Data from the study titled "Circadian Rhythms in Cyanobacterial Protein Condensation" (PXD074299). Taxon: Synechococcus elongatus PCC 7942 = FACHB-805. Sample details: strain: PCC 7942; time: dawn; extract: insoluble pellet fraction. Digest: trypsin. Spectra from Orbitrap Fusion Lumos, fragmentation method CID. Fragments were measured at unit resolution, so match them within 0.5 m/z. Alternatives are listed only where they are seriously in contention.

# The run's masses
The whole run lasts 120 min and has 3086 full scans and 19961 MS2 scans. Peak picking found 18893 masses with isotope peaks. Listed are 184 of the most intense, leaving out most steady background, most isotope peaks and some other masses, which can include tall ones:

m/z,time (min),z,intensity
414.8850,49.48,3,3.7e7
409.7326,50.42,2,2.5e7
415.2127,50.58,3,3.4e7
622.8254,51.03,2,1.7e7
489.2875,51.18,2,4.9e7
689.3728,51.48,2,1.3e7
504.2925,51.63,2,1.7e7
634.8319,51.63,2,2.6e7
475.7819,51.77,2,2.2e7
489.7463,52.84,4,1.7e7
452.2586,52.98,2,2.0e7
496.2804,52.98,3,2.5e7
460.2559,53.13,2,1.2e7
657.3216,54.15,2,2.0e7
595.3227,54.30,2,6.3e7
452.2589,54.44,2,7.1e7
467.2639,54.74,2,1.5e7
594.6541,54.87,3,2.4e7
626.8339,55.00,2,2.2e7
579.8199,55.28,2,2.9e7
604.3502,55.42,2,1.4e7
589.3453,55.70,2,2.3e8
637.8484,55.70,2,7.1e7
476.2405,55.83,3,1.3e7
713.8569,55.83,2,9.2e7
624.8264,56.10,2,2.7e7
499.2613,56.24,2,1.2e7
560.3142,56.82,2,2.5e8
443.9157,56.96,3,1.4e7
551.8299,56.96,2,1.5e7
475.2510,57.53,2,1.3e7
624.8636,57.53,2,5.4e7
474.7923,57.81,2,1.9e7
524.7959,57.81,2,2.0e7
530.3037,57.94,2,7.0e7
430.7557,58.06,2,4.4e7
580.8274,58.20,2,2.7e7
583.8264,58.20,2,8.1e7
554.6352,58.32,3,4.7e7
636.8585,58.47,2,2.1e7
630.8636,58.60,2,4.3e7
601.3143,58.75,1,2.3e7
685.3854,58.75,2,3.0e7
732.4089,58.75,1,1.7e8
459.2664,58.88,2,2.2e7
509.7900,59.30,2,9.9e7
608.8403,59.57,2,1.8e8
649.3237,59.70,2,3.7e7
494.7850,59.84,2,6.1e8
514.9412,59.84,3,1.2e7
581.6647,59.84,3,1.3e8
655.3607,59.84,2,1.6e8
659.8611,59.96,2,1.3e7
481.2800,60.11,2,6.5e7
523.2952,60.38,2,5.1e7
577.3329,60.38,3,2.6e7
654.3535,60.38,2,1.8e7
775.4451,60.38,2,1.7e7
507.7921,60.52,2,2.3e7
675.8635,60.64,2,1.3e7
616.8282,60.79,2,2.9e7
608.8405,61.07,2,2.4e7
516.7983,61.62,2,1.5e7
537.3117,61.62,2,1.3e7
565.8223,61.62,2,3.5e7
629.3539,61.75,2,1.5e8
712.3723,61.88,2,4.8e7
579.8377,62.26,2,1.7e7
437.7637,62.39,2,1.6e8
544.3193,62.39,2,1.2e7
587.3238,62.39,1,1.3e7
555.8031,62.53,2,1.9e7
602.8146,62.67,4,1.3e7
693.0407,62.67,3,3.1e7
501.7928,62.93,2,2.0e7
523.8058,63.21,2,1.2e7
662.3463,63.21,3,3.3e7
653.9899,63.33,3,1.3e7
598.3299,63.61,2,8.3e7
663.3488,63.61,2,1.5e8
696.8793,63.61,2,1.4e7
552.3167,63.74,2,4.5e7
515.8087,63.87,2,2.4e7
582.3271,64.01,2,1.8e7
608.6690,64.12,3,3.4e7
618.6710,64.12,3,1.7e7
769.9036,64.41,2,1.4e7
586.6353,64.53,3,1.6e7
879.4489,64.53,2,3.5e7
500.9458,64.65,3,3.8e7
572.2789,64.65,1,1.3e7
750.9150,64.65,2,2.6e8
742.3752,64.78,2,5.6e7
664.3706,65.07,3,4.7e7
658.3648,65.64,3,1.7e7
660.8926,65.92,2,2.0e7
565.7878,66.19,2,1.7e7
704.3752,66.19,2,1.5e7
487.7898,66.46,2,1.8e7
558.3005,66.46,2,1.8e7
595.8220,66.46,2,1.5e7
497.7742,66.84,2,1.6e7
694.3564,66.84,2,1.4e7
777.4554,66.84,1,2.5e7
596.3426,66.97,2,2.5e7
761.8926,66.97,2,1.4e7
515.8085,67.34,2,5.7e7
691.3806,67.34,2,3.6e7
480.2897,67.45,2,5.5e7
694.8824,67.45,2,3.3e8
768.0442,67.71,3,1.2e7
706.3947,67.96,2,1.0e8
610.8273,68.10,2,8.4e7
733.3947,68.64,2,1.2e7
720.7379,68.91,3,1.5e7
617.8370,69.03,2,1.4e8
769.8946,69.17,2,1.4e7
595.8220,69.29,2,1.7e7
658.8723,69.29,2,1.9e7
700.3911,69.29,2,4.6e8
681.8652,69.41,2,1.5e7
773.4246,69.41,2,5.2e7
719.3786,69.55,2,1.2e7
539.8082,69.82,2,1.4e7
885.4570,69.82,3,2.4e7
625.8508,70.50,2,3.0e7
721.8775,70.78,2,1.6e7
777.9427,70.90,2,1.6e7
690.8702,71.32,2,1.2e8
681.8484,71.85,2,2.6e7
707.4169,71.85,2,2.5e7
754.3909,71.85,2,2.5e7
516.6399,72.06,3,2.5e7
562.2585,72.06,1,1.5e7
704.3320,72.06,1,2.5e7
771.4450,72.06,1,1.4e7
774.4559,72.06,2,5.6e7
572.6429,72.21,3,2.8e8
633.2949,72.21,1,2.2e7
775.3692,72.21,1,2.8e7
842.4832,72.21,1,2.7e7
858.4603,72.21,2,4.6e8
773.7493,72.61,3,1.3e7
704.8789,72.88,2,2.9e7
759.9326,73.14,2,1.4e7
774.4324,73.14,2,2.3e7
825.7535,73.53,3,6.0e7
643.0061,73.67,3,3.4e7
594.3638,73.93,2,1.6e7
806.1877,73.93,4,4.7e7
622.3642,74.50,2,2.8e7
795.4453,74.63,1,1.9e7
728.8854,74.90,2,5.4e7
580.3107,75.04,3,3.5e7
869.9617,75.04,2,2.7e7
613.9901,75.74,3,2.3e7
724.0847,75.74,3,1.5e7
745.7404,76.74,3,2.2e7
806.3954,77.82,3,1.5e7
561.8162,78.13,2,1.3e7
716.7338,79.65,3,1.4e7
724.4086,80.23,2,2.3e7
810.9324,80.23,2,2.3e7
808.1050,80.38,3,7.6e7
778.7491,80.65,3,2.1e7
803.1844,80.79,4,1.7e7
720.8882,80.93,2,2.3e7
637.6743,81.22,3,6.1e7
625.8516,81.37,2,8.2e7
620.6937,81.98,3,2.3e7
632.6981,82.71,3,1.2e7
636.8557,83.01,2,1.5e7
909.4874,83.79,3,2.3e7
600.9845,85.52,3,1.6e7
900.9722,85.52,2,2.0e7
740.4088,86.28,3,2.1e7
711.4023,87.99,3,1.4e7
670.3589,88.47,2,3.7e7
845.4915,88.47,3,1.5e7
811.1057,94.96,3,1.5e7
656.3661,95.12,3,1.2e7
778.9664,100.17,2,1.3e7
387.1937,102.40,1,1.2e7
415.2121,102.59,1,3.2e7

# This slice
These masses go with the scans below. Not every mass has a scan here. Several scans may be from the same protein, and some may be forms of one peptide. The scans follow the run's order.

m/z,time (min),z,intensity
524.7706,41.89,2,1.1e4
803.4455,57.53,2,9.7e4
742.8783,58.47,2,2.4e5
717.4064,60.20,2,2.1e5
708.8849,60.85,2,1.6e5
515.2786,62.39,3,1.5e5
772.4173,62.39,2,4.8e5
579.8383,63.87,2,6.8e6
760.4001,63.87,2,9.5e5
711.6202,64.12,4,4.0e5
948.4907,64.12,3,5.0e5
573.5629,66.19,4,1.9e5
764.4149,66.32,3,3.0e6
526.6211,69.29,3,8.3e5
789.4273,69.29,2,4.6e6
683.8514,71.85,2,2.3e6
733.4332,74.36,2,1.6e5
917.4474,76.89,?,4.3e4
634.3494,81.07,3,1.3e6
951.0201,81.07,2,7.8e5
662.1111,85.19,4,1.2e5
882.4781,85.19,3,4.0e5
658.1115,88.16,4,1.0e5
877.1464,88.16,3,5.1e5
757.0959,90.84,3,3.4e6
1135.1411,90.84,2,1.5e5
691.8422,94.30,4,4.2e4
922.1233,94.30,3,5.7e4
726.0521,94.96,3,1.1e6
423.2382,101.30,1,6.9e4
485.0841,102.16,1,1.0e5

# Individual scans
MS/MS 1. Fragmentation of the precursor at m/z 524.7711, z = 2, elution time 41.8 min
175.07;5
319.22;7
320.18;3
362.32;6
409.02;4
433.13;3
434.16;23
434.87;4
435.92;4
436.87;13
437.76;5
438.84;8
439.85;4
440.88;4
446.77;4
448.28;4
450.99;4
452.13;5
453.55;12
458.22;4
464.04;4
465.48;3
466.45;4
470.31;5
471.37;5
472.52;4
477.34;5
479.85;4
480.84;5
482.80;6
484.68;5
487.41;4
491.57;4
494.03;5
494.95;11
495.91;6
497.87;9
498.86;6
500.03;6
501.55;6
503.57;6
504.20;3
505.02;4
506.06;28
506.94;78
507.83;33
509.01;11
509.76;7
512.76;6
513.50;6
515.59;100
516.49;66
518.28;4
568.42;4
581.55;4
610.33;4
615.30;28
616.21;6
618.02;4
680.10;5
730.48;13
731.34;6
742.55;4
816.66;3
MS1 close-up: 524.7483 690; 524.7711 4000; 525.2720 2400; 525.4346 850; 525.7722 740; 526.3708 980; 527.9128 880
Assignments: no ion series assigned
Candidates: unassigned

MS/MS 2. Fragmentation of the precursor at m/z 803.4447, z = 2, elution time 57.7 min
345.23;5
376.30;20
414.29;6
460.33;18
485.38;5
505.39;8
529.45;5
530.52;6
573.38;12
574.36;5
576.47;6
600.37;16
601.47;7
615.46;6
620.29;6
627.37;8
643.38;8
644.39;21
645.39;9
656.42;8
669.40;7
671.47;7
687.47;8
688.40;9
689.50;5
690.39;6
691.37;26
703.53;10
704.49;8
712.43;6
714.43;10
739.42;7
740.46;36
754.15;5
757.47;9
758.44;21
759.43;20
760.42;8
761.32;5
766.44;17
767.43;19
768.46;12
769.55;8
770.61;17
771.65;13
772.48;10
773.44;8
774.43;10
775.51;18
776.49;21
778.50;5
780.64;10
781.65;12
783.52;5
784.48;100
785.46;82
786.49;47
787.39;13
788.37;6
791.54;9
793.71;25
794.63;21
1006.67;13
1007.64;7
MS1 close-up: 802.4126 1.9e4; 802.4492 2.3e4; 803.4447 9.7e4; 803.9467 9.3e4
Assignments:
* 376.30 = y1 +K(tmt)
* 505.39 = y2 +E
* 576.47 = y3 +A
* 791.54 = y5 +SQ
* 460.33 = y6 2+ +Q
* 1006.67 = y7 +S
* 414.29 = b2 +(tmt)-LA
* 485.38 = b3 +A
* 600.37 = b4 +D
* 774.43 = y5-NH3
* 669.40 = b5-H2O
* 601.47 = b4 13C
* 1007.64 = y7 13C
Candidates: {"(tmt)-LAADSQSQAEK(tmt)": 0.90}

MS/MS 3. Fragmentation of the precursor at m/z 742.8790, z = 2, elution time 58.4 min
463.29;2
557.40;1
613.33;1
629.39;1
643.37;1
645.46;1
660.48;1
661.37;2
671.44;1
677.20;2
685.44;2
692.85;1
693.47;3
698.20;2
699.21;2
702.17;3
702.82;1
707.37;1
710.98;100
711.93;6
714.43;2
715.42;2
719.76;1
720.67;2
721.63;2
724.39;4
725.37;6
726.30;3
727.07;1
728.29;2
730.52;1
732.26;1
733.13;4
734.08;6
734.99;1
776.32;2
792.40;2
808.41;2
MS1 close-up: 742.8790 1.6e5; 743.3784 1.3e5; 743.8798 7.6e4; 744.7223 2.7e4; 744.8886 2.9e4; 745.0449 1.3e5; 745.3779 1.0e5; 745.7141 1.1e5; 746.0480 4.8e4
Assignments: no ion series assigned
Candidates: no peptide assigned

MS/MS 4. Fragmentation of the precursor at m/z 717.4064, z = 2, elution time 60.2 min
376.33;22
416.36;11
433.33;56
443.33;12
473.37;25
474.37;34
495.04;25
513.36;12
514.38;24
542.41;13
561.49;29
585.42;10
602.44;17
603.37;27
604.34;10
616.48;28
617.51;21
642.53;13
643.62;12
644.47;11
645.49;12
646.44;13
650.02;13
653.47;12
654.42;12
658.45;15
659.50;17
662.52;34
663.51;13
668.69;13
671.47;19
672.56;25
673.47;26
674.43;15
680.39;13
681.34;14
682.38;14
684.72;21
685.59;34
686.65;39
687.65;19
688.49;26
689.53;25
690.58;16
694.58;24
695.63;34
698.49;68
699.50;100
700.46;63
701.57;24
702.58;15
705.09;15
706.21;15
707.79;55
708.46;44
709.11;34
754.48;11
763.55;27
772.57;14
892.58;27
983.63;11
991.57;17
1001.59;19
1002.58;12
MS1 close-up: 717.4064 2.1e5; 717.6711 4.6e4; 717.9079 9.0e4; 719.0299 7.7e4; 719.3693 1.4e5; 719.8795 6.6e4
Assignments:
* 376.33 = y1 +K(tmt)
* 433.33 = y2 +G
* 561.49 = y3 +Q
* 662.52 = y4 +T
* 763.55 = y5 +T
* 892.58 = y6 +E
* 991.57 = y7 +V
* 443.33 = b4
* 542.41 = b5 +V
* 671.47 = b6 +E
* 772.57 = b7 +T
* 1001.59 = b9 +TQ
* 416.36 = y2-NH3
* 645.49 = y4-NH3
* 653.47 = b6-H2O
* 754.48 = b7-H2O
* 983.63 = b9-H2O
* 708.46 = parent-H2O 2+
* 663.51 = y4 13C
* 1002.58 = b9 13C
Candidates: {"LSEIVETTQGK(tmt)": 0.99}

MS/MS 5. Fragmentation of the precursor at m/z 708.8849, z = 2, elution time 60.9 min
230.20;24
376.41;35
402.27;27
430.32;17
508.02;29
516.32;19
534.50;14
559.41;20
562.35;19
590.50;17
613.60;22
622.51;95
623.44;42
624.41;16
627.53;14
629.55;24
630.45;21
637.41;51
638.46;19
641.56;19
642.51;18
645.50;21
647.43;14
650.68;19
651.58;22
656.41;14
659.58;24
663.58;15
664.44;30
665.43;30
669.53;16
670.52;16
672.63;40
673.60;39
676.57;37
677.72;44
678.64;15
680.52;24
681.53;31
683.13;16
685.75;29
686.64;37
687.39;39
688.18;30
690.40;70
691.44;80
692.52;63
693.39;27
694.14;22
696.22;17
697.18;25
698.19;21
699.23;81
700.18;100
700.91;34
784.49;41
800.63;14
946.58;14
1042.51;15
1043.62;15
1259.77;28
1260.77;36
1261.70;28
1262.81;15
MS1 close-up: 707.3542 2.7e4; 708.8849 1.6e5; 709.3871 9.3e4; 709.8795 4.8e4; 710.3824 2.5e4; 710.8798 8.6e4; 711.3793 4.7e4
Assignments: no ion series assigned
Candidates: no confident match

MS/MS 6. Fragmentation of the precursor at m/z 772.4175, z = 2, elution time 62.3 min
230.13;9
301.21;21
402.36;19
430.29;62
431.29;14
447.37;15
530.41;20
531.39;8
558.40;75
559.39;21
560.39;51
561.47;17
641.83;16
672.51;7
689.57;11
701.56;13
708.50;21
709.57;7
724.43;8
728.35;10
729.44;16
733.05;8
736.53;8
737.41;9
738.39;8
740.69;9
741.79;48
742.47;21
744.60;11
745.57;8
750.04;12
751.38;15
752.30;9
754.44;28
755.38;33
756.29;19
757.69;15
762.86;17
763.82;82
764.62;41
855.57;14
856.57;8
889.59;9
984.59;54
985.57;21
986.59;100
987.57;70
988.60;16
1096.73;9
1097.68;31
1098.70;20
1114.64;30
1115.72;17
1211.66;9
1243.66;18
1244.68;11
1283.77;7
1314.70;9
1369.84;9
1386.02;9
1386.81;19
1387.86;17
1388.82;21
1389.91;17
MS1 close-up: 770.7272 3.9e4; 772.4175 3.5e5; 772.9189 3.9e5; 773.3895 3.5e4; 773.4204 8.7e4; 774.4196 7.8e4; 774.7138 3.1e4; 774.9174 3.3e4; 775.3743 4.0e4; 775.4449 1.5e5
Assignments:
* 447.37 = y4
* 560.39 = y5 +L
* 689.57 = y6 +E
* 889.59 = y8 +SL
* 986.59 = y9 +P
* 1114.64 = y10 +Q
* 1243.66 = y11 +E
* 301.21 = b1 +(tmt)-A
* 430.29 = b2 +E
* 558.40 = b3 +Q
* 742.47 = b5 +PS
* 855.57 = b6 +L
* 984.59 = b7 +E
* 1097.68 = b8 +L
* 1211.66 = b9 +N
* 1369.84 = b11 +AS
* 672.51 = y6-NH3
* 724.43 = b5-H2O
* 402.36 = a2
* 530.41 = a3
* 763.82 = parent-H2O 2+
* 431.29 = b2 13C
* 559.39 = b3 13C
* 561.47 = y5 13C
* 856.57 = b6 13C
* 985.57 = b7 13C
* 987.57 = y9 13C
* 1098.70 = b8 13C
* 1115.72 = y10 13C
* 1244.68 = y11 13C
Candidates: {"(tmt)-AEQPSLELNASR": 0.99}

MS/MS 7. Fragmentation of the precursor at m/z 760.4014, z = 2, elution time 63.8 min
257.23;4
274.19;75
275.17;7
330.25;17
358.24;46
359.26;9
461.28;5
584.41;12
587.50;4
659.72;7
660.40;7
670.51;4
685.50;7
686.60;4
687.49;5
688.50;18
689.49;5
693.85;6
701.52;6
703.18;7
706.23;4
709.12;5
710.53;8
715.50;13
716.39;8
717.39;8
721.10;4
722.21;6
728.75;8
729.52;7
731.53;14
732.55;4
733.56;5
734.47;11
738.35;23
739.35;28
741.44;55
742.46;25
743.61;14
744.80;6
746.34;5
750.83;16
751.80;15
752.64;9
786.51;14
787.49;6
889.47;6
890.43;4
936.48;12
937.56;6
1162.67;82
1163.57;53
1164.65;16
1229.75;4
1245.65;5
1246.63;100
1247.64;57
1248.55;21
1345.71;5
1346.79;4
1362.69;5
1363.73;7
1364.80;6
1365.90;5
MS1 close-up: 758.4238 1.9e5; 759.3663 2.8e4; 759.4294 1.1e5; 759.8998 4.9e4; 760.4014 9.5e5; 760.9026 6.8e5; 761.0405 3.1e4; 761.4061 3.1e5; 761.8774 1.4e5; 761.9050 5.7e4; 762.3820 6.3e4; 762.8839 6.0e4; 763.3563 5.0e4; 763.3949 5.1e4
Assignments:
* 274.19 = y2 +VR
* 734.47 = y6
* 936.48 = y8 +TT
* 1162.67 = y10 +PE
* 358.24 = b1 +(tmt)-Q
* 584.41 = b3 +PE
* 685.50 = b4 +T
* 786.51 = b5 +T
* 1246.63 = b9
* 1345.71 = b10 +V
* 257.23 = y2-NH3
* 717.39 = y6-NH3
* 1229.75 = b9-NH3
* 330.25 = a1
* 359.26 = b1 13C
* 686.60 = b4 13C
* 787.49 = b5 13C
* 937.56 = y8 13C
* 1163.57 = y10 13C
* 1247.64 = b9 13C
* 1346.79 = b10 13C
Candidates: {"(tmt)-QPETTPTFDVR": 0.99}

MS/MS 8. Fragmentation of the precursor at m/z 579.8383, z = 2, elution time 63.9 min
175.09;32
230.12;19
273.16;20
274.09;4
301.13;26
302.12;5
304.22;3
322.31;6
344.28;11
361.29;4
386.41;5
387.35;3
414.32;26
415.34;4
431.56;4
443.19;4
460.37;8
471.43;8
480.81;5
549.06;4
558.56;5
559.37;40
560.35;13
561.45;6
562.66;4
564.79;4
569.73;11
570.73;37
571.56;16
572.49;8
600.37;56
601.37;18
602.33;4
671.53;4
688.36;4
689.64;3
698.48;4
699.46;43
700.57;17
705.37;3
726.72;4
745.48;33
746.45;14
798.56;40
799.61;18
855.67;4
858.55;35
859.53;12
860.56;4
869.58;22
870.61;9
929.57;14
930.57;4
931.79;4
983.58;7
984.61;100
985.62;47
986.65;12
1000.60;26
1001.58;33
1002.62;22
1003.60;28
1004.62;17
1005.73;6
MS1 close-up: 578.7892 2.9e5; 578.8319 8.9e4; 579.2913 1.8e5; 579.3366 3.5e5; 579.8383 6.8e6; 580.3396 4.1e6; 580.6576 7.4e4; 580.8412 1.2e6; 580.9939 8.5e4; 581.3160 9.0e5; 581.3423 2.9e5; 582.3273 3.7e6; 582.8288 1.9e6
Assignments:
* 175.09 = y1 +R
* 361.29 = y3 +AD
* 460.37 = y4 +V
* 559.37 = y5 +V
* 688.36 = y6 +E
* 745.48 = y7 +G
* 858.55 = y8 +L
* 301.13 = b1 +(tmt)-A
* 414.32 = b2 +L
* 471.43 = b3 +G
* 600.37 = b4 +E
* 699.46 = b5 +V
* 798.56 = b6 +V
* 869.58 = b7 +A
* 984.61 = b8 +D
* 344.28 = y3-NH3
* 386.41 = a2
* 273.16 = a1 or y2-NH3
* 570.73 = parent-H2O 2+
* 415.34 = b2 13C
* 560.35 = y5 13C
* 601.37 = b4 13C
* 700.57 = b5 13C
* 746.45 = y7 13C
* 799.61 = b6 13C
* 859.53 = y8 13C
* 870.61 = b7 13C
* 985.62 = b8 13C
Candidates: {"(tmt)-ALGEVVADR": 0.99}

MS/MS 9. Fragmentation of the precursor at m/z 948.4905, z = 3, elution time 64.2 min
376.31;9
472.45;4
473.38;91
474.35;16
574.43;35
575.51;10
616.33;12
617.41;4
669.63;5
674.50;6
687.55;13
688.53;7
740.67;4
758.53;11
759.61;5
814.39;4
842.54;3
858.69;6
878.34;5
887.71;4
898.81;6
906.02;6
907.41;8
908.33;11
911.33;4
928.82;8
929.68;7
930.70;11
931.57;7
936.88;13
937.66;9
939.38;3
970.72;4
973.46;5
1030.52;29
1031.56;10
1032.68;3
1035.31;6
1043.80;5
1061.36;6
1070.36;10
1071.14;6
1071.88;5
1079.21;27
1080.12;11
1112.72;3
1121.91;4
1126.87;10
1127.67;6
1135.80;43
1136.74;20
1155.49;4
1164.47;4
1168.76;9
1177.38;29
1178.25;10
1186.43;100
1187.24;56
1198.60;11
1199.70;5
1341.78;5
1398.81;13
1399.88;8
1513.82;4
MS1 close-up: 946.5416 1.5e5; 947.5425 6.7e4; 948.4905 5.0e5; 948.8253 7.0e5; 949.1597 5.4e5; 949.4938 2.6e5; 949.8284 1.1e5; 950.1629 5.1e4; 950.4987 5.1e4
Assignments:
* 376.31 = y1 +K(tmt)
* 473.38 = y2 +P
* 574.43 = y3 +T
* 687.55 = y4 +L
* 758.53 = y5 +A
* 887.71 = y6 +E
* 907.41 = y15 2+
* 616.33 = b5
* 842.54 = b7 +PE
* 1030.52 = b9 +ST
* 1198.60 = b11 +PA
* 1398.81 = b13 +SI
* 928.82 = b17 2+
* 1043.80 = b19 2+ +TE
* 1079.21 = b20 2+ +A
* 1135.80 = b21 2+ +L
* 1186.43 = b22 2+ +T
* 1126.87 = b21-H2O 2+
* 1177.38 = b22-H2O 2+
* 474.35 = y2 13C
* 575.51 = y3 13C
* 617.41 = b5 13C
* 688.53 = y4 13C
* 759.61 = y5 13C
* 1031.56 = b9 13C
* 1399.88 = b13 13C
Candidates: {"(ac)-STTQRPESTPASINNQTTEALTPK(tmt)": 0.99}

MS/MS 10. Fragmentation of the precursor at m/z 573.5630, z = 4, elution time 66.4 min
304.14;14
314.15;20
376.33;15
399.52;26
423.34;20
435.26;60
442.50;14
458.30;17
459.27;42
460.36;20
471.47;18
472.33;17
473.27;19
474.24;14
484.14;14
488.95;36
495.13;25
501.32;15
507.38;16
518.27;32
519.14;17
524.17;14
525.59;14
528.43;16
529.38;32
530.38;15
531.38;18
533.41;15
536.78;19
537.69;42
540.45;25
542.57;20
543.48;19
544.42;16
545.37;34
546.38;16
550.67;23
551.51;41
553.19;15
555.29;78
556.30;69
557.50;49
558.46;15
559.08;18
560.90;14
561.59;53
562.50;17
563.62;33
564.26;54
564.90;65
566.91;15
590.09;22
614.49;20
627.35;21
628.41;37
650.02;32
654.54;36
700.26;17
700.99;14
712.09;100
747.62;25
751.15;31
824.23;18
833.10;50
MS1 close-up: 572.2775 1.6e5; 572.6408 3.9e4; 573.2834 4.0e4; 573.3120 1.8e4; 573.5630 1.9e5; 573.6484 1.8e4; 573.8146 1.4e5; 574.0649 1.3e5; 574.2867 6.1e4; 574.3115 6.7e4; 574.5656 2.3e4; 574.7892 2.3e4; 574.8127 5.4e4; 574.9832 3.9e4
Assignments:
* 590.09 = y10 2+
* 654.54 = y11 2+ +E
* 712.09 = y12 2+ +D
* 747.62 = y13 2+ +A
* 833.10 = y15 2+ +GN
* 650.02 = y18 3+ +NPA
* 459.27 = b2 +(tmt)-DN
* 627.35 = b4 +PA
Candidates: {"(tmt)-DNPAGNADEQTPIVLVRPR": 0.99}

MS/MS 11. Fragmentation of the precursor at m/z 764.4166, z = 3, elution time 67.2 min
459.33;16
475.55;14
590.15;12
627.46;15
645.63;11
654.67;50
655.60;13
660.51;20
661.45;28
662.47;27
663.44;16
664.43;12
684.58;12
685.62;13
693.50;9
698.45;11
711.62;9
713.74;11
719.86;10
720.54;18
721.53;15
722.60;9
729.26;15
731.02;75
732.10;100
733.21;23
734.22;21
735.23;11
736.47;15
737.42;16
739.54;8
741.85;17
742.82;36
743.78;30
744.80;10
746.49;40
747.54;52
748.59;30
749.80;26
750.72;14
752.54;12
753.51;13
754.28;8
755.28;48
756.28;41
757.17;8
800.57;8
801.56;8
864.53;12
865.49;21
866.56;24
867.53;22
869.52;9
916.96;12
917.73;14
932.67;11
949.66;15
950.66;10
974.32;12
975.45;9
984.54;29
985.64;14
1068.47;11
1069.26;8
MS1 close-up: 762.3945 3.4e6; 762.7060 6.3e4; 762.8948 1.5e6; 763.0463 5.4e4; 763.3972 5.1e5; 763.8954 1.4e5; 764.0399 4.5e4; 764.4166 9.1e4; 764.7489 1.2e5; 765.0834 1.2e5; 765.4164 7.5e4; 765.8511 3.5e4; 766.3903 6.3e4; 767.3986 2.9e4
Same neutral mass as scan 10, at another charge. Recurring here: that scan's b2, b4, y10 2+, y11 2+ and y13 2+.
Assignments:
* 739.54 = y6
* 949.66 = y8 +PI
* 590.15 = y10 2+ +QT
* 654.67 = y11 2+ +E
* 747.54 = y13 2+ +AD
* 916.96 = y17 2+
* 974.32 = y18 2+ +N
* 459.33 = b2 +(tmt)-DN
* 627.46 = b4 +PA
* 869.52 = b7 +GNA
* 984.54 = b8 +D
* 720.54 = b12 2+
* 932.67 = b16 2+ or y8-NH3
* 950.66 = y8 13C
* 985.64 = b8 13C
Candidates: {"(tmt)-DNPAGNADEQTPIVLVRPR": 0.99}

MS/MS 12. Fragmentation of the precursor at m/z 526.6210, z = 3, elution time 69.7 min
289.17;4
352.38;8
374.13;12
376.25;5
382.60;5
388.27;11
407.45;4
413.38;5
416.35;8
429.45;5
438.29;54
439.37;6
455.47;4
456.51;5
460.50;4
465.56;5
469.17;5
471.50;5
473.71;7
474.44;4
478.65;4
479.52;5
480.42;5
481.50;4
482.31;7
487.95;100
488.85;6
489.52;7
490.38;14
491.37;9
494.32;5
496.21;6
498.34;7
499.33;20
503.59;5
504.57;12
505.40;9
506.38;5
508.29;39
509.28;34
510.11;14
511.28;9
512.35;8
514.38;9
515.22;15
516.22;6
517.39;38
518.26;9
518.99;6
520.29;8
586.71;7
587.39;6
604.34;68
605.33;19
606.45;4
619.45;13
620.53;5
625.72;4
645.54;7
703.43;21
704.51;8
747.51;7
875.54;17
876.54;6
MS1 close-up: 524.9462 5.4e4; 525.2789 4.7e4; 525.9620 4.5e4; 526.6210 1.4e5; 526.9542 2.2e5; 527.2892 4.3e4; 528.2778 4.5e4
Assignments:
* 289.17 = y2 +NR
* 388.27 = y3 +V
* 517.39 = y4 +E
* 604.34 = y5 +S
* 703.43 = y6 +V
* 352.38 = y6 2+
* 416.35 = y7 2+ +Q
* 480.42 = y8 2+ +Q
* 490.38 = b2 +(tmt)-FL
* 619.45 = b3 +E
* 747.51 = b4 +Q
* 875.54 = b5 +Q
* 438.29 = b5 2+
* 487.95 = b6 2+ +V
* 499.33 = y4-H2O
* 518.26 = y4 13C
* 605.33 = y5 13C
* 620.53 = b3 13C
* 704.51 = y6 13C
* 876.54 = b5 13C
Candidates: {"(tmt)-FLEQQVSEVNR": 0.99}

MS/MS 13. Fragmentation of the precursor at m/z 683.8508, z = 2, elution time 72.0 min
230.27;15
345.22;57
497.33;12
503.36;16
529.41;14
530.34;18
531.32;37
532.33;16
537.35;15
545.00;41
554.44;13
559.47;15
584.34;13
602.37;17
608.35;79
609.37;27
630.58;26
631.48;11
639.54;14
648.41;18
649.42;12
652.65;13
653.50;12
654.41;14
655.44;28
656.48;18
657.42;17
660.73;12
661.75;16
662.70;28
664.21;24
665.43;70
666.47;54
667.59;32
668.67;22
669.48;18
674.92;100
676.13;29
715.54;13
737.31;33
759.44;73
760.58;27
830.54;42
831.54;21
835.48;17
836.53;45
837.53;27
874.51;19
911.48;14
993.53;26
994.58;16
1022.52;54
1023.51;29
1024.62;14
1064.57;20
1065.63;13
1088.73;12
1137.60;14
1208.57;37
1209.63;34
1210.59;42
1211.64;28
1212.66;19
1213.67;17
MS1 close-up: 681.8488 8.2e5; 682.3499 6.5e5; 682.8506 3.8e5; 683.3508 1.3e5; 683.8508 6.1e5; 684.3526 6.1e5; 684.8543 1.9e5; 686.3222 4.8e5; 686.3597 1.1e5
Assignments:
* 537.35 = y5
* 608.35 = y6 +A
* 737.31 = y7 +E
* 836.53 = y8 +V
* 1022.52 = y9 +W
* 345.22 = b1 +(tmt)-D
* 531.32 = b2 +W
* 759.44 = b4 +VE
* 830.54 = b5 +A
* 993.53 = b6 +Y
* 1064.57 = b7 +A
* 503.36 = a2
* 602.37 = a3
* 674.92 = parent-H2O 2+
* 532.33 = b2 13C
* 609.37 = y6 13C
* 760.58 = b4 13C
* 831.54 = b5 13C
* 837.53 = y8 13C
* 994.58 = b6 13C
* 1023.51 = y9 13C
* 1065.63 = b7 13C
Candidates: {"(tmt)-DWVEAYAAGR": 0.99}

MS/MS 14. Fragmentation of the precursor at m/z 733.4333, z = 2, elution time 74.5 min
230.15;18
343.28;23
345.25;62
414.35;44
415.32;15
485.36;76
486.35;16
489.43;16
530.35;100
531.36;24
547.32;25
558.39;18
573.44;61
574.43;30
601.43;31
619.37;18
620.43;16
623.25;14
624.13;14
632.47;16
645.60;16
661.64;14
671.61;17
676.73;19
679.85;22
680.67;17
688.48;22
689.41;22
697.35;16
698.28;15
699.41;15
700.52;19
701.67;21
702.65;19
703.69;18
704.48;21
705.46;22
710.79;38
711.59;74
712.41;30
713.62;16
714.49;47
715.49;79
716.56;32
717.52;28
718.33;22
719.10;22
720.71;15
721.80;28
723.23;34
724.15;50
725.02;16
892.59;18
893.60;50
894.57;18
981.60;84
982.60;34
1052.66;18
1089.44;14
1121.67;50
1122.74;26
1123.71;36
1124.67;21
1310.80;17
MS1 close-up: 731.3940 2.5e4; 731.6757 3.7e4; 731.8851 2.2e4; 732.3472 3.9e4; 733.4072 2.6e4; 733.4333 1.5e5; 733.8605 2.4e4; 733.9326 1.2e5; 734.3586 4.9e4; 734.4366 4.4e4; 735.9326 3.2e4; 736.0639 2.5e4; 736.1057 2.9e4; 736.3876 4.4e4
Assignments:
* 345.25 = y3 +GIR
* 573.44 = y5 +ID
* 688.48 = y6 +D
* 981.60 = y9 +PPV
* 1052.66 = y10 +A
* 1123.71 = y11 +A
* 343.28 = b1 +(tmt)-I
* 414.35 = b2 +A
* 485.36 = b3 +A
* 893.60 = b7
* 1121.67 = b9 +ID
* 724.15 = parent-H2O 2+
* 415.32 = b2 13C
* 486.35 = b3 13C
* 574.43 = y5 13C
* 894.57 = b7 13C
* 982.60 = y9 13C
* 1122.74 = b9 13C
* 1124.67 = y11 13C
Candidates: {"(tmt)-IAAPPVDIDGIR": 0.99}

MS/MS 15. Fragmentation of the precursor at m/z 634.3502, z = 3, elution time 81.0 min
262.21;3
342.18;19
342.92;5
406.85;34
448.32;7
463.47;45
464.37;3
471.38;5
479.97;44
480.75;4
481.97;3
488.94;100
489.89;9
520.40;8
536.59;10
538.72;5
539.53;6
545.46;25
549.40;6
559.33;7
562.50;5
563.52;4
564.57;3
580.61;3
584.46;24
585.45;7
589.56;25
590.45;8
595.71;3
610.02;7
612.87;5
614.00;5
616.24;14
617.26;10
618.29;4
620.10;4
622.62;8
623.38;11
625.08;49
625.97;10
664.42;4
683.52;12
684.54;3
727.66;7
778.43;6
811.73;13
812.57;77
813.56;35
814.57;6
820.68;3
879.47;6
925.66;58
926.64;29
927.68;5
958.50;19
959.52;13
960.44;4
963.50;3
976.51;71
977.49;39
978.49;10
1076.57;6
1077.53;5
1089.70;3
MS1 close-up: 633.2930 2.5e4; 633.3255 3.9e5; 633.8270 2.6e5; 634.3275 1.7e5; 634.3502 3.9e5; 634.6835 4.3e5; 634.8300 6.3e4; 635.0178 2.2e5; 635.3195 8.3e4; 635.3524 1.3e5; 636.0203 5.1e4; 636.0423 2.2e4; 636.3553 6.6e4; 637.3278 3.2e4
Assignments:
* 262.21 = y2 +SR
* 448.32 = y3 +W
* 549.40 = y4 +T
* 664.42 = y5 +D
* 778.43 = y6 +N
* 879.47 = y7 +T
* 976.51 = y8 +P
* 488.94 = y8 2+
* 1089.70 = y9 +L
* 545.46 = y9 2+
* 610.02 = y10 2+ +E
* 471.38 = b2 +(tmt)-IQ
* 584.46 = b3 +I
* 683.52 = b4 +V
* 812.57 = b5 +E
* 406.85 = b5 2+
* 925.66 = b6 +L
* 463.47 = b6 2+
* 562.50 = b8 2+ +PT
* 727.66 = b11 2+ +NDT
* 820.68 = b12 2+ +W
* 958.50 = y8-H2O
* 479.97 = y8-H2O 2+
* 811.73 = b12-H2O 2+
* 585.45 = b3 13C
* 684.54 = b4 13C
* 813.56 = b5 13C
* 926.64 = b6 13C
* 959.52 = y8-H2O 13C
* 977.49 = y8 13C
Candidates: {"(tmt)-IQIVELPTNDTWSR": 0.99}

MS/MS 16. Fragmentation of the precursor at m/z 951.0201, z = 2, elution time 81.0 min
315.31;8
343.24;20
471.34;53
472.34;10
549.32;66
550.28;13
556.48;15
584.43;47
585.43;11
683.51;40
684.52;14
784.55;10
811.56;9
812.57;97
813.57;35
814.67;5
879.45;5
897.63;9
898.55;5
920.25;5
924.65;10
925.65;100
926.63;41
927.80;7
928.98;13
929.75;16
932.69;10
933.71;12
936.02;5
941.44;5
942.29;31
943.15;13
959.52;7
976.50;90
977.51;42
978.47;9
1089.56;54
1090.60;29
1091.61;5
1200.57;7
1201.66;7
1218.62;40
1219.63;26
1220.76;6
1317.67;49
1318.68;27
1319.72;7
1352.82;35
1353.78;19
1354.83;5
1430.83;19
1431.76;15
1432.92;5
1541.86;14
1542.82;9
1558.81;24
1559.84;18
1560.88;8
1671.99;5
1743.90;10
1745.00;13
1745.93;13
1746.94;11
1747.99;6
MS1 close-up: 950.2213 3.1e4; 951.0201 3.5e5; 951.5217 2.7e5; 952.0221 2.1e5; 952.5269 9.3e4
The same neutral mass as scan 15, at another charge and at about the same time. Shared peaks include that scan's b3, b4, b5, b6, y4, y7, y8 and y9.
Assignments:
* 549.32 = y4
* 879.45 = y7 +TND
* 976.50 = y8 +P
* 1089.56 = y9 +L
* 1218.62 = y10 +E
* 1317.67 = y11 +V
* 1430.83 = y12 +I
* 1558.81 = y13 +Q
* 343.24 = b1 +(tmt)-I
* 471.34 = b2 +Q
* 584.43 = b3 +I
* 683.51 = b4 +V
* 812.57 = b5 +E
* 925.65 = b6 +L
* 1352.82 = b10
* 959.52 = y8-NH3
* 1200.57 = y10-H2O
* 1541.86 = y13-NH3
* 315.31 = a1
* 556.48 = a3
* 784.55 = a5
* 897.63 = a6
* 942.29 = parent-H2O 2+
* 472.34 = b2 13C
* 550.28 = y4 13C
* 585.43 = b3 13C
* 684.52 = b4 13C
* 813.57 = b5 13C
* 926.63 = b6 13C
* 977.51 = y8 13C
* 1090.60 = y9 13C
* 1219.63 = y10 13C
* 1318.68 = y11 13C
* 1353.78 = b10 13C
* 1431.76 = y12 13C
* 1542.82 = y13-NH3 13C
* 1559.84 = y13 13C
Candidates: {"(tmt)-IQIVELPTNDTWSR": 0.99}

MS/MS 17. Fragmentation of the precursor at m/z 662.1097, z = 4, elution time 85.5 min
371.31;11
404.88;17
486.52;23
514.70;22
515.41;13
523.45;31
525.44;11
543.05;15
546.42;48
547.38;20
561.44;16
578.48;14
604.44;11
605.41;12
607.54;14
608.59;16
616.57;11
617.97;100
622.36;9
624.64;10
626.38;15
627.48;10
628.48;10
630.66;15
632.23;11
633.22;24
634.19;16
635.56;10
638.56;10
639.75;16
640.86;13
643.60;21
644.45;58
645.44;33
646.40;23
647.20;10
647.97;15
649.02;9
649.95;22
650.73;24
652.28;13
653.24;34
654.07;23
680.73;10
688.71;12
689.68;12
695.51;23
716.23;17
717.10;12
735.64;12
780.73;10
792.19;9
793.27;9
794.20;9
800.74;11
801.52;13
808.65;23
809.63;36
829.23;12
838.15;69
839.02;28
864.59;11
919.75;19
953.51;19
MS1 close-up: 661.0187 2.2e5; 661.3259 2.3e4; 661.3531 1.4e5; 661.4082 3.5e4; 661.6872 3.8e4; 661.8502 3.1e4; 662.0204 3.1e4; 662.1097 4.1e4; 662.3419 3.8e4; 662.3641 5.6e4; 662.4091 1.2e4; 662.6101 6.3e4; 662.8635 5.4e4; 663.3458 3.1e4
Assignments:
* 523.45 = y9 2+
* 608.59 = y11 2+ +GI
* 809.63 = y15 2+
* 838.15 = y16 2+ +G
* 919.75 = y17 2+ +Y
* 525.44 = b3 +(tmt)-VPV
* 638.56 = b4 +L
* 695.51 = b5 +G
* 808.65 = b6 +L
* 716.23 = b12 2+ or y13 2+
Candidates: {"(tmt)-VPVLGLYGGEDTGIPLGTVQQM(ox)R": 0.99}

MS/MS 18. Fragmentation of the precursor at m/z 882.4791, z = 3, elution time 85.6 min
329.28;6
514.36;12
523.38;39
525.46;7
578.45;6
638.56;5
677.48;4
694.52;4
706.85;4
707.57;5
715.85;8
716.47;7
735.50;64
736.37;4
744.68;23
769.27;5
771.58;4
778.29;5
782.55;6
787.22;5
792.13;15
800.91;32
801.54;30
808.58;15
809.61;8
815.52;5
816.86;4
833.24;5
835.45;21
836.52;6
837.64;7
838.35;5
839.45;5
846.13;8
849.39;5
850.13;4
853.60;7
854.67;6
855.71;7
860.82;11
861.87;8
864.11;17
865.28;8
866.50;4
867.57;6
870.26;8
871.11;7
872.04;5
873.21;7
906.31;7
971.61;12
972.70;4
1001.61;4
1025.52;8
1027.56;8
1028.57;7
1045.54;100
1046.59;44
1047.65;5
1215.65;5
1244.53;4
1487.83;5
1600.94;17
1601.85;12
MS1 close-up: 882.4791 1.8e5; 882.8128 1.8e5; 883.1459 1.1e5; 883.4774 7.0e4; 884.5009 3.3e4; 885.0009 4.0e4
Same neutral mass as scan 17, at another charge and at about the same time. Recurring here: that scan's b3, b4, b6 and y9 2+.
Assignments:
* 778.29 = y6
* 835.45 = y7 +G
* 1045.54 = y9 +PL
* 523.38 = y9 2+
* 1215.65 = y11 +GI
* 329.28 = b1 +(tmt)-V
* 525.46 = b3 +PV
* 638.56 = b4 +L
* 808.58 = b6 +GL
* 971.61 = b7 +Y
* 715.85 = b12 2+
* 1487.83 = b13 +G
* 744.68 = b13 2+
* 1600.94 = b14 +I
* 800.91 = b14 2+
* 849.39 = b15 2+ +P
* 1027.56 = y9-H2O
* 706.85 = b12-H2O 2+
* 735.50 = b13-H2O 2+
* 792.13 = b14-H2O 2+
* 836.52 = y7 13C
* 972.70 = b7 13C
* 1046.59 = y9 13C
* 1601.85 = b14 13C
Candidates: {"(tmt)-VPVLGLYGGEDTGIPLGTVQQM(ox)R": 0.99}

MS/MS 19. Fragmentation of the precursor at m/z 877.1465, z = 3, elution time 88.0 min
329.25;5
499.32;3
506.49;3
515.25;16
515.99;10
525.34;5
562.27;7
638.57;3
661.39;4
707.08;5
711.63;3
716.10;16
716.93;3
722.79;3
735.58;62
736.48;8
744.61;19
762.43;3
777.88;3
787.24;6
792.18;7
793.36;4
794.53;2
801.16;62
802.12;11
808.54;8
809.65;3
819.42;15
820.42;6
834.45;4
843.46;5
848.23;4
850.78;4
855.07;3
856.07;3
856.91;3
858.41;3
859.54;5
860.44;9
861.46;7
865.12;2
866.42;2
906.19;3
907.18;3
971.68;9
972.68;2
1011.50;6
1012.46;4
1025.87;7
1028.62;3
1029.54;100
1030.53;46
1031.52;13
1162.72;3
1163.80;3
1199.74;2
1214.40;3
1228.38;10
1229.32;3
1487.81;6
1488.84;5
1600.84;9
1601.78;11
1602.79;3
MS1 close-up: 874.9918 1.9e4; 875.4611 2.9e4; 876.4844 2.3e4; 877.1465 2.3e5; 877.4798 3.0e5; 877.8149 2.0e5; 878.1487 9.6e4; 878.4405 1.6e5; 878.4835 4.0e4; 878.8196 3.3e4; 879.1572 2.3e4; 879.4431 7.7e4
Compared with scan 17, this peptide measures about 15.99 Da lighter. Recurring here: scan 17's b3, b4 and b6. Shifted by that mass, divided by the ion's charge: scan 17's y9 2+ to 515.25.
Assignments:
* 562.27 = y4
* 661.39 = y5 +V
* 762.43 = y6 +T
* 819.42 = y7 +G
* 1029.54 = y9 +PL
* 515.25 = y9 2+
* 1199.74 = y11 +GI
* 1601.78 = y15
* 329.25 = b1 +(tmt)-V
* 525.34 = b3 +PV
* 638.57 = b4 +L
* 808.54 = b6 +GL
* 971.68 = b7 +Y
* 1028.62 = b8 +G
* 716.10 = b12 2+
* 1487.81 = b13 +G
* 744.61 = b13 2+
* 1600.84 = b14 +I
* 801.16 = b14 2+
* 906.19 = b16 2+ +PL
* 1162.72 = b21 2+
* 1228.38 = b22 2+ +M
* 1011.50 = y9-H2O
* 735.58 = b13-H2O 2+
* 809.65 = b6 13C
* 820.42 = y7 13C
* 972.68 = b7 13C
* 1012.46 = y9-H2O 13C
* 1030.53 = y9 13C
* 1488.84 = b13 13C
* 1602.79 = y15 13C
Candidates: {"(tmt)-VPVLGLYGGEDTGIPLGTVQQMR": 0.99}

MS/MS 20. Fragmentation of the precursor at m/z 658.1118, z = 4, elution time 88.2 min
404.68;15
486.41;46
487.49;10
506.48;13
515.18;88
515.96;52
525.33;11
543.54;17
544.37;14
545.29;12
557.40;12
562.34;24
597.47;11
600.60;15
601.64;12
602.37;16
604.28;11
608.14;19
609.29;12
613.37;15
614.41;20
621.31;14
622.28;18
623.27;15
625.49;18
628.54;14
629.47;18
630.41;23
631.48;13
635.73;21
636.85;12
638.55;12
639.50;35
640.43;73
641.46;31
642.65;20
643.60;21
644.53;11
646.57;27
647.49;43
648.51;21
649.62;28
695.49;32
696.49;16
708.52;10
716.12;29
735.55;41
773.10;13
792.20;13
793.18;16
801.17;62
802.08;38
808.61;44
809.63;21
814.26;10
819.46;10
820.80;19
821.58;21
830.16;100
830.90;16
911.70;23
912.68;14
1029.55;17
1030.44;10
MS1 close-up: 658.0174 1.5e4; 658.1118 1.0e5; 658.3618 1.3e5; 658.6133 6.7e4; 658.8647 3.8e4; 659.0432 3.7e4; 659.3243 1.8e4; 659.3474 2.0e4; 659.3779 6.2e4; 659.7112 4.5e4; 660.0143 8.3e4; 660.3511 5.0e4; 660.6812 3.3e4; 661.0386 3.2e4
Same neutral mass as scan 19, in a different charge state and at about the same time. Recurring here: that scan's b3, b4, b6, b12 2+, b14 2+, y4, y7 and y9.
Assignments:
* 562.34 = y4
* 819.46 = y7 +GTV
* 1029.55 = y9 +PL
* 600.60 = y11 2+ +GI
* 708.52 = y13 2+ +DT
* 773.10 = y14 2+ +E
* 830.16 = y16 2+ +GG
* 911.70 = y17 2+ +Y
* 525.33 = b3 +(tmt)-VPV
* 638.55 = b4 +L
* 695.49 = b5 +G
* 808.61 = b6 +L
* 716.12 = b12 2+
* 801.17 = b14 2+ +GI
* 735.55 = b13-H2O 2+
* 696.49 = b5 13C
* 809.63 = b6 13C
* 1030.44 = y9 13C
Candidates: {"(tmt)-VPVLGLYGGEDTGIPLGTVQQMR": 0.99}

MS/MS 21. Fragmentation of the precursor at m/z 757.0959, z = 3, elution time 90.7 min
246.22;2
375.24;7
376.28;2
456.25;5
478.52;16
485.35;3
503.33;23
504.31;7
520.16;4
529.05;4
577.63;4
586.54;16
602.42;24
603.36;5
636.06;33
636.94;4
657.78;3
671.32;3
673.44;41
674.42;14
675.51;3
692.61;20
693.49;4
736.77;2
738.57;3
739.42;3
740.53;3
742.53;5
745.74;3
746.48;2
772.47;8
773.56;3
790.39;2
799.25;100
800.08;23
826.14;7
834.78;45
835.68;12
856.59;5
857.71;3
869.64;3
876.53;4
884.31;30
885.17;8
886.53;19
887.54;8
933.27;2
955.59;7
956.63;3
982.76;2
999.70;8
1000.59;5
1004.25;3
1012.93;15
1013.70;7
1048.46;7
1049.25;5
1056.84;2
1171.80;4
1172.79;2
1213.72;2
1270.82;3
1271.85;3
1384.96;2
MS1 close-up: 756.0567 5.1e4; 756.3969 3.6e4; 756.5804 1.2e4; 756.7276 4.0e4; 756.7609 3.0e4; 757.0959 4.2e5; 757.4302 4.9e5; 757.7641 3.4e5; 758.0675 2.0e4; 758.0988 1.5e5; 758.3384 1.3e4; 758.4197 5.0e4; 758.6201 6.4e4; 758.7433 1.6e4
Assignments:
* 246.22 = y2 +AR
* 375.24 = y3 +E
* 503.33 = y4 +Q
* 602.42 = y5 +V
* 673.44 = y6 +A
* 772.47 = y7 +V
* 886.53 = y8 +N
* 999.70 = y9 +L
* 1213.72 = y11 +DV
* 742.53 = b5
* 856.59 = b6 +N
* 955.59 = b7 +V
* 478.52 = b7 2+
* 1171.80 = b9 +TD
* 586.54 = b9 2+
* 1270.82 = b10 +V
* 636.06 = b10 2+
* 692.61 = b11 2+ +L
* 799.25 = b13 2+ +NV
* 834.78 = b14 2+ +A
* 884.31 = b15 2+ +V
* 1012.93 = b17 2+ +QE
* 485.35 = y4-H2O
* 740.53 = b12-H2O 2+
* 376.28 = y3 13C
* 504.31 = y4 13C
* 603.36 = y5 13C
* 674.42 = y6 13C
* 773.56 = y7 13C
* 857.71 = b6 13C
* 887.54 = y8 13C
* 956.63 = b7 13C
* 1000.59 = y9 13C
* 1172.79 = b9 13C
Candidates: {"(tmt)-LISQANVTDVLNVAVQEAR": 0.99}

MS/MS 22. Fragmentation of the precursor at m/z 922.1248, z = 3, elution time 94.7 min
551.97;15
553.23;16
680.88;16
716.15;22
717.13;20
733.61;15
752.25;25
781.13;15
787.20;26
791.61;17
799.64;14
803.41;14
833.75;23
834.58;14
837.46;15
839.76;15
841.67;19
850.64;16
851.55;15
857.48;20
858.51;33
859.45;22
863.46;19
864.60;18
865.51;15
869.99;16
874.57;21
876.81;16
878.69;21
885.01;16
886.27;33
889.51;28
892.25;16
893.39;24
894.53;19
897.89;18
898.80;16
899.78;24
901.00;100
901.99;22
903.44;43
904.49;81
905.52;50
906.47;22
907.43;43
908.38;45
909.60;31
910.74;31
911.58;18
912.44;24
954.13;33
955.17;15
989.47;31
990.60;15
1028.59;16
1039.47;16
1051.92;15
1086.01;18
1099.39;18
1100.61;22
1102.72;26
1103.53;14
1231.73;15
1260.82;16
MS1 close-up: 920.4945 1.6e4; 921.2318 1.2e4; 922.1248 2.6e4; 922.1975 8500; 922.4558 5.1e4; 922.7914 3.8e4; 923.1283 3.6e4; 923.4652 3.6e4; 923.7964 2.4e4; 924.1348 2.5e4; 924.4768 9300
Assignments:
* 553.23 = y5
* 858.51 = y8 +ASM(ox)
* 803.41 = b6
* 874.57 = b7 +A
* 1102.72 = b9 +DI
* 1231.73 = b10 +E
* 833.75 = b14 2+
* 954.13 = b16 2+ +QL
* 857.48 = b7-NH3
* 989.47 = b8 or b17 2+
* 859.45 = y8 13C
* 1103.53 = b9 13C
Candidates: {"(tmt)-GPNYAAADIEEAAYQLASM(ox)GLHAR": 0.90}

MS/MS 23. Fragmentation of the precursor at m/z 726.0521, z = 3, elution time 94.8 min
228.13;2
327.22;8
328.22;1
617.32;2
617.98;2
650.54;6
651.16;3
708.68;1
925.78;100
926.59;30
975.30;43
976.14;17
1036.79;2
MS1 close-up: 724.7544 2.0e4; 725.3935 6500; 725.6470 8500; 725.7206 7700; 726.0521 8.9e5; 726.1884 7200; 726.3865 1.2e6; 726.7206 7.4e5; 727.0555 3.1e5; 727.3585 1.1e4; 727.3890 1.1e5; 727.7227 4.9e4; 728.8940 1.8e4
Assignments:
* 925.78 = y16 2+
* 975.30 = y17 2+ +V
* 650.54 = y17 3+
* 228.13 = b2 +NI
* 327.22 = b3 +V
Candidates: {"NIVPAYSLEDFVASLERPR": 0.60, "something else": 0.40}

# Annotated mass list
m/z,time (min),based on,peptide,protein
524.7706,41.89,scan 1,unlabelled,-
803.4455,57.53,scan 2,(tmt)-LAADSQSQAEK(tmt),Methyl-accepting chemotaxis sensory transducer with phytochrome sensor (Q31PY1)
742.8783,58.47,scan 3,unlabelled,-
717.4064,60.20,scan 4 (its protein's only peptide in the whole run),LSEIVETTQGK(tmt),Uncharacterized protein (Q31NE2) (rests on one peptide)
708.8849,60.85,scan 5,unlabelled,-
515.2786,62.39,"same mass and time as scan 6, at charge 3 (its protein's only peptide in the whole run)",(tmt)-AEQPSLELNASR,Conserved hypothetical protein CHP03032 domain-containing protein (Q31NK3) (rests on one peptide)
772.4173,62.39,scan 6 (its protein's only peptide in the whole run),(tmt)-AEQPSLELNASR,Conserved hypothetical protein CHP03032 domain-containing protein (Q31NK3) (rests on one peptide)
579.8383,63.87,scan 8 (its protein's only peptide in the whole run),(tmt)-ALGEVVADR,Uncharacterized protein (Q31PX2) (rests on one peptide)
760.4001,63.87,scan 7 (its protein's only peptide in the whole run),(tmt)-QPETTPTFDVR,fni (rests on one peptide)
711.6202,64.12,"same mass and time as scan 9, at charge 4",(ac)-STTQRPESTPASINNQTTEALTPK(tmt),Methyl-accepting chemotaxis sensory transducer with phytochrome sensor (Q31PY1)
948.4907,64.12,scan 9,(ac)-STTQRPESTPASINNQTTEALTPK(tmt),Methyl-accepting chemotaxis sensory transducer with phytochrome sensor (Q31PY1)
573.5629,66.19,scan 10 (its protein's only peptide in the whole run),(tmt)-DNPAGNADEQTPIVLVRPR,F420-0:Gamma-glutamyl ligase (Q31KI9) (rests on one peptide)
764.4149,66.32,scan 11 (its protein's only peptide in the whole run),(tmt)-DNPAGNADEQTPIVLVRPR,F420-0:Gamma-glutamyl ligase (Q31KI9) (rests on one peptide)
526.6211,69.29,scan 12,(tmt)-FLEQQVSEVNR,Methyl-accepting chemotaxis sensory transducer with phytochrome sensor (Q31PY1)
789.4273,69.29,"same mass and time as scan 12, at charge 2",(tmt)-FLEQQVSEVNR,Methyl-accepting chemotaxis sensory transducer with phytochrome sensor (Q31PY1)
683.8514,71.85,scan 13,(tmt)-DWVEAYAAGR,Methyl-accepting chemotaxis sensory transducer with phytochrome sensor (Q31PY1)
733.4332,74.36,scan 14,(tmt)-IAAPPVDIDGIR,psbA2 (or a close relative)
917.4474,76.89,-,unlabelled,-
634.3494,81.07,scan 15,(tmt)-IQIVELPTNDTWSR,Agmatine deiminase (Q31KI7)
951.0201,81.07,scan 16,(tmt)-IQIVELPTNDTWSR,Agmatine deiminase (Q31KI7)
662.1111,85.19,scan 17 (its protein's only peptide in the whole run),(tmt)-VPVLGLYGGEDTGIPLGTVQQM(ox)R,Carboxymethylenebutenolidase (Q31PM0) (rests on one peptide)
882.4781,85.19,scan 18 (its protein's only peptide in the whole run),(tmt)-VPVLGLYGGEDTGIPLGTVQQM(ox)R,Carboxymethylenebutenolidase (Q31PM0) (rests on one peptide)
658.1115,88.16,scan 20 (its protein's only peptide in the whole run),(tmt)-VPVLGLYGGEDTGIPLGTVQQMR,Carboxymethylenebutenolidase (Q31PM0) (rests on one peptide)
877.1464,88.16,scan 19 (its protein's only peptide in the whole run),(tmt)-VPVLGLYGGEDTGIPLGTVQQMR,Carboxymethylenebutenolidase (Q31PM0) (rests on one peptide)
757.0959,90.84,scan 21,(tmt)-LISQANVTDVLNVAVQEAR,Methyl-accepting chemotaxis sensory transducer with phytochrome sensor (Q31PY1)
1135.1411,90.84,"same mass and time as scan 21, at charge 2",(tmt)-LISQANVTDVLNVAVQEAR,Methyl-accepting chemotaxis sensory transducer with phytochrome sensor (Q31PY1)
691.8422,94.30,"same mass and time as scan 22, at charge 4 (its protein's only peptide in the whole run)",(tmt)-GPNYAAADIEEAAYQLASM(ox)GLHAR,Phospho-2-dehydro-3-deoxyheptonate aldolase (Q935X2) (rests on one peptide)
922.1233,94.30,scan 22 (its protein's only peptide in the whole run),(tmt)-GPNYAAADIEEAAYQLASM(ox)GLHAR,Phospho-2-dehydro-3-deoxyheptonate aldolase (Q935X2) (rests on one peptide)
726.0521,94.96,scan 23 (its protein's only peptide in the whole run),NIVPAYSLEDFVASLERPR (uncertain),"gnd, if the peptide is right (rests on one peptide)"
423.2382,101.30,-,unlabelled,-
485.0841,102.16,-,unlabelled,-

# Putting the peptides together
- Scans 2, 9, 12, 13 and 21: 5 peptides of Methyl-accepting chemotaxis sensory transducer with phytochrome sensor (Synpcc7942_0858, Q31PY1). These scans cover residues 2-25, 212-230, 448-457, 707-717 and 1148-1158 of its 1406 residues.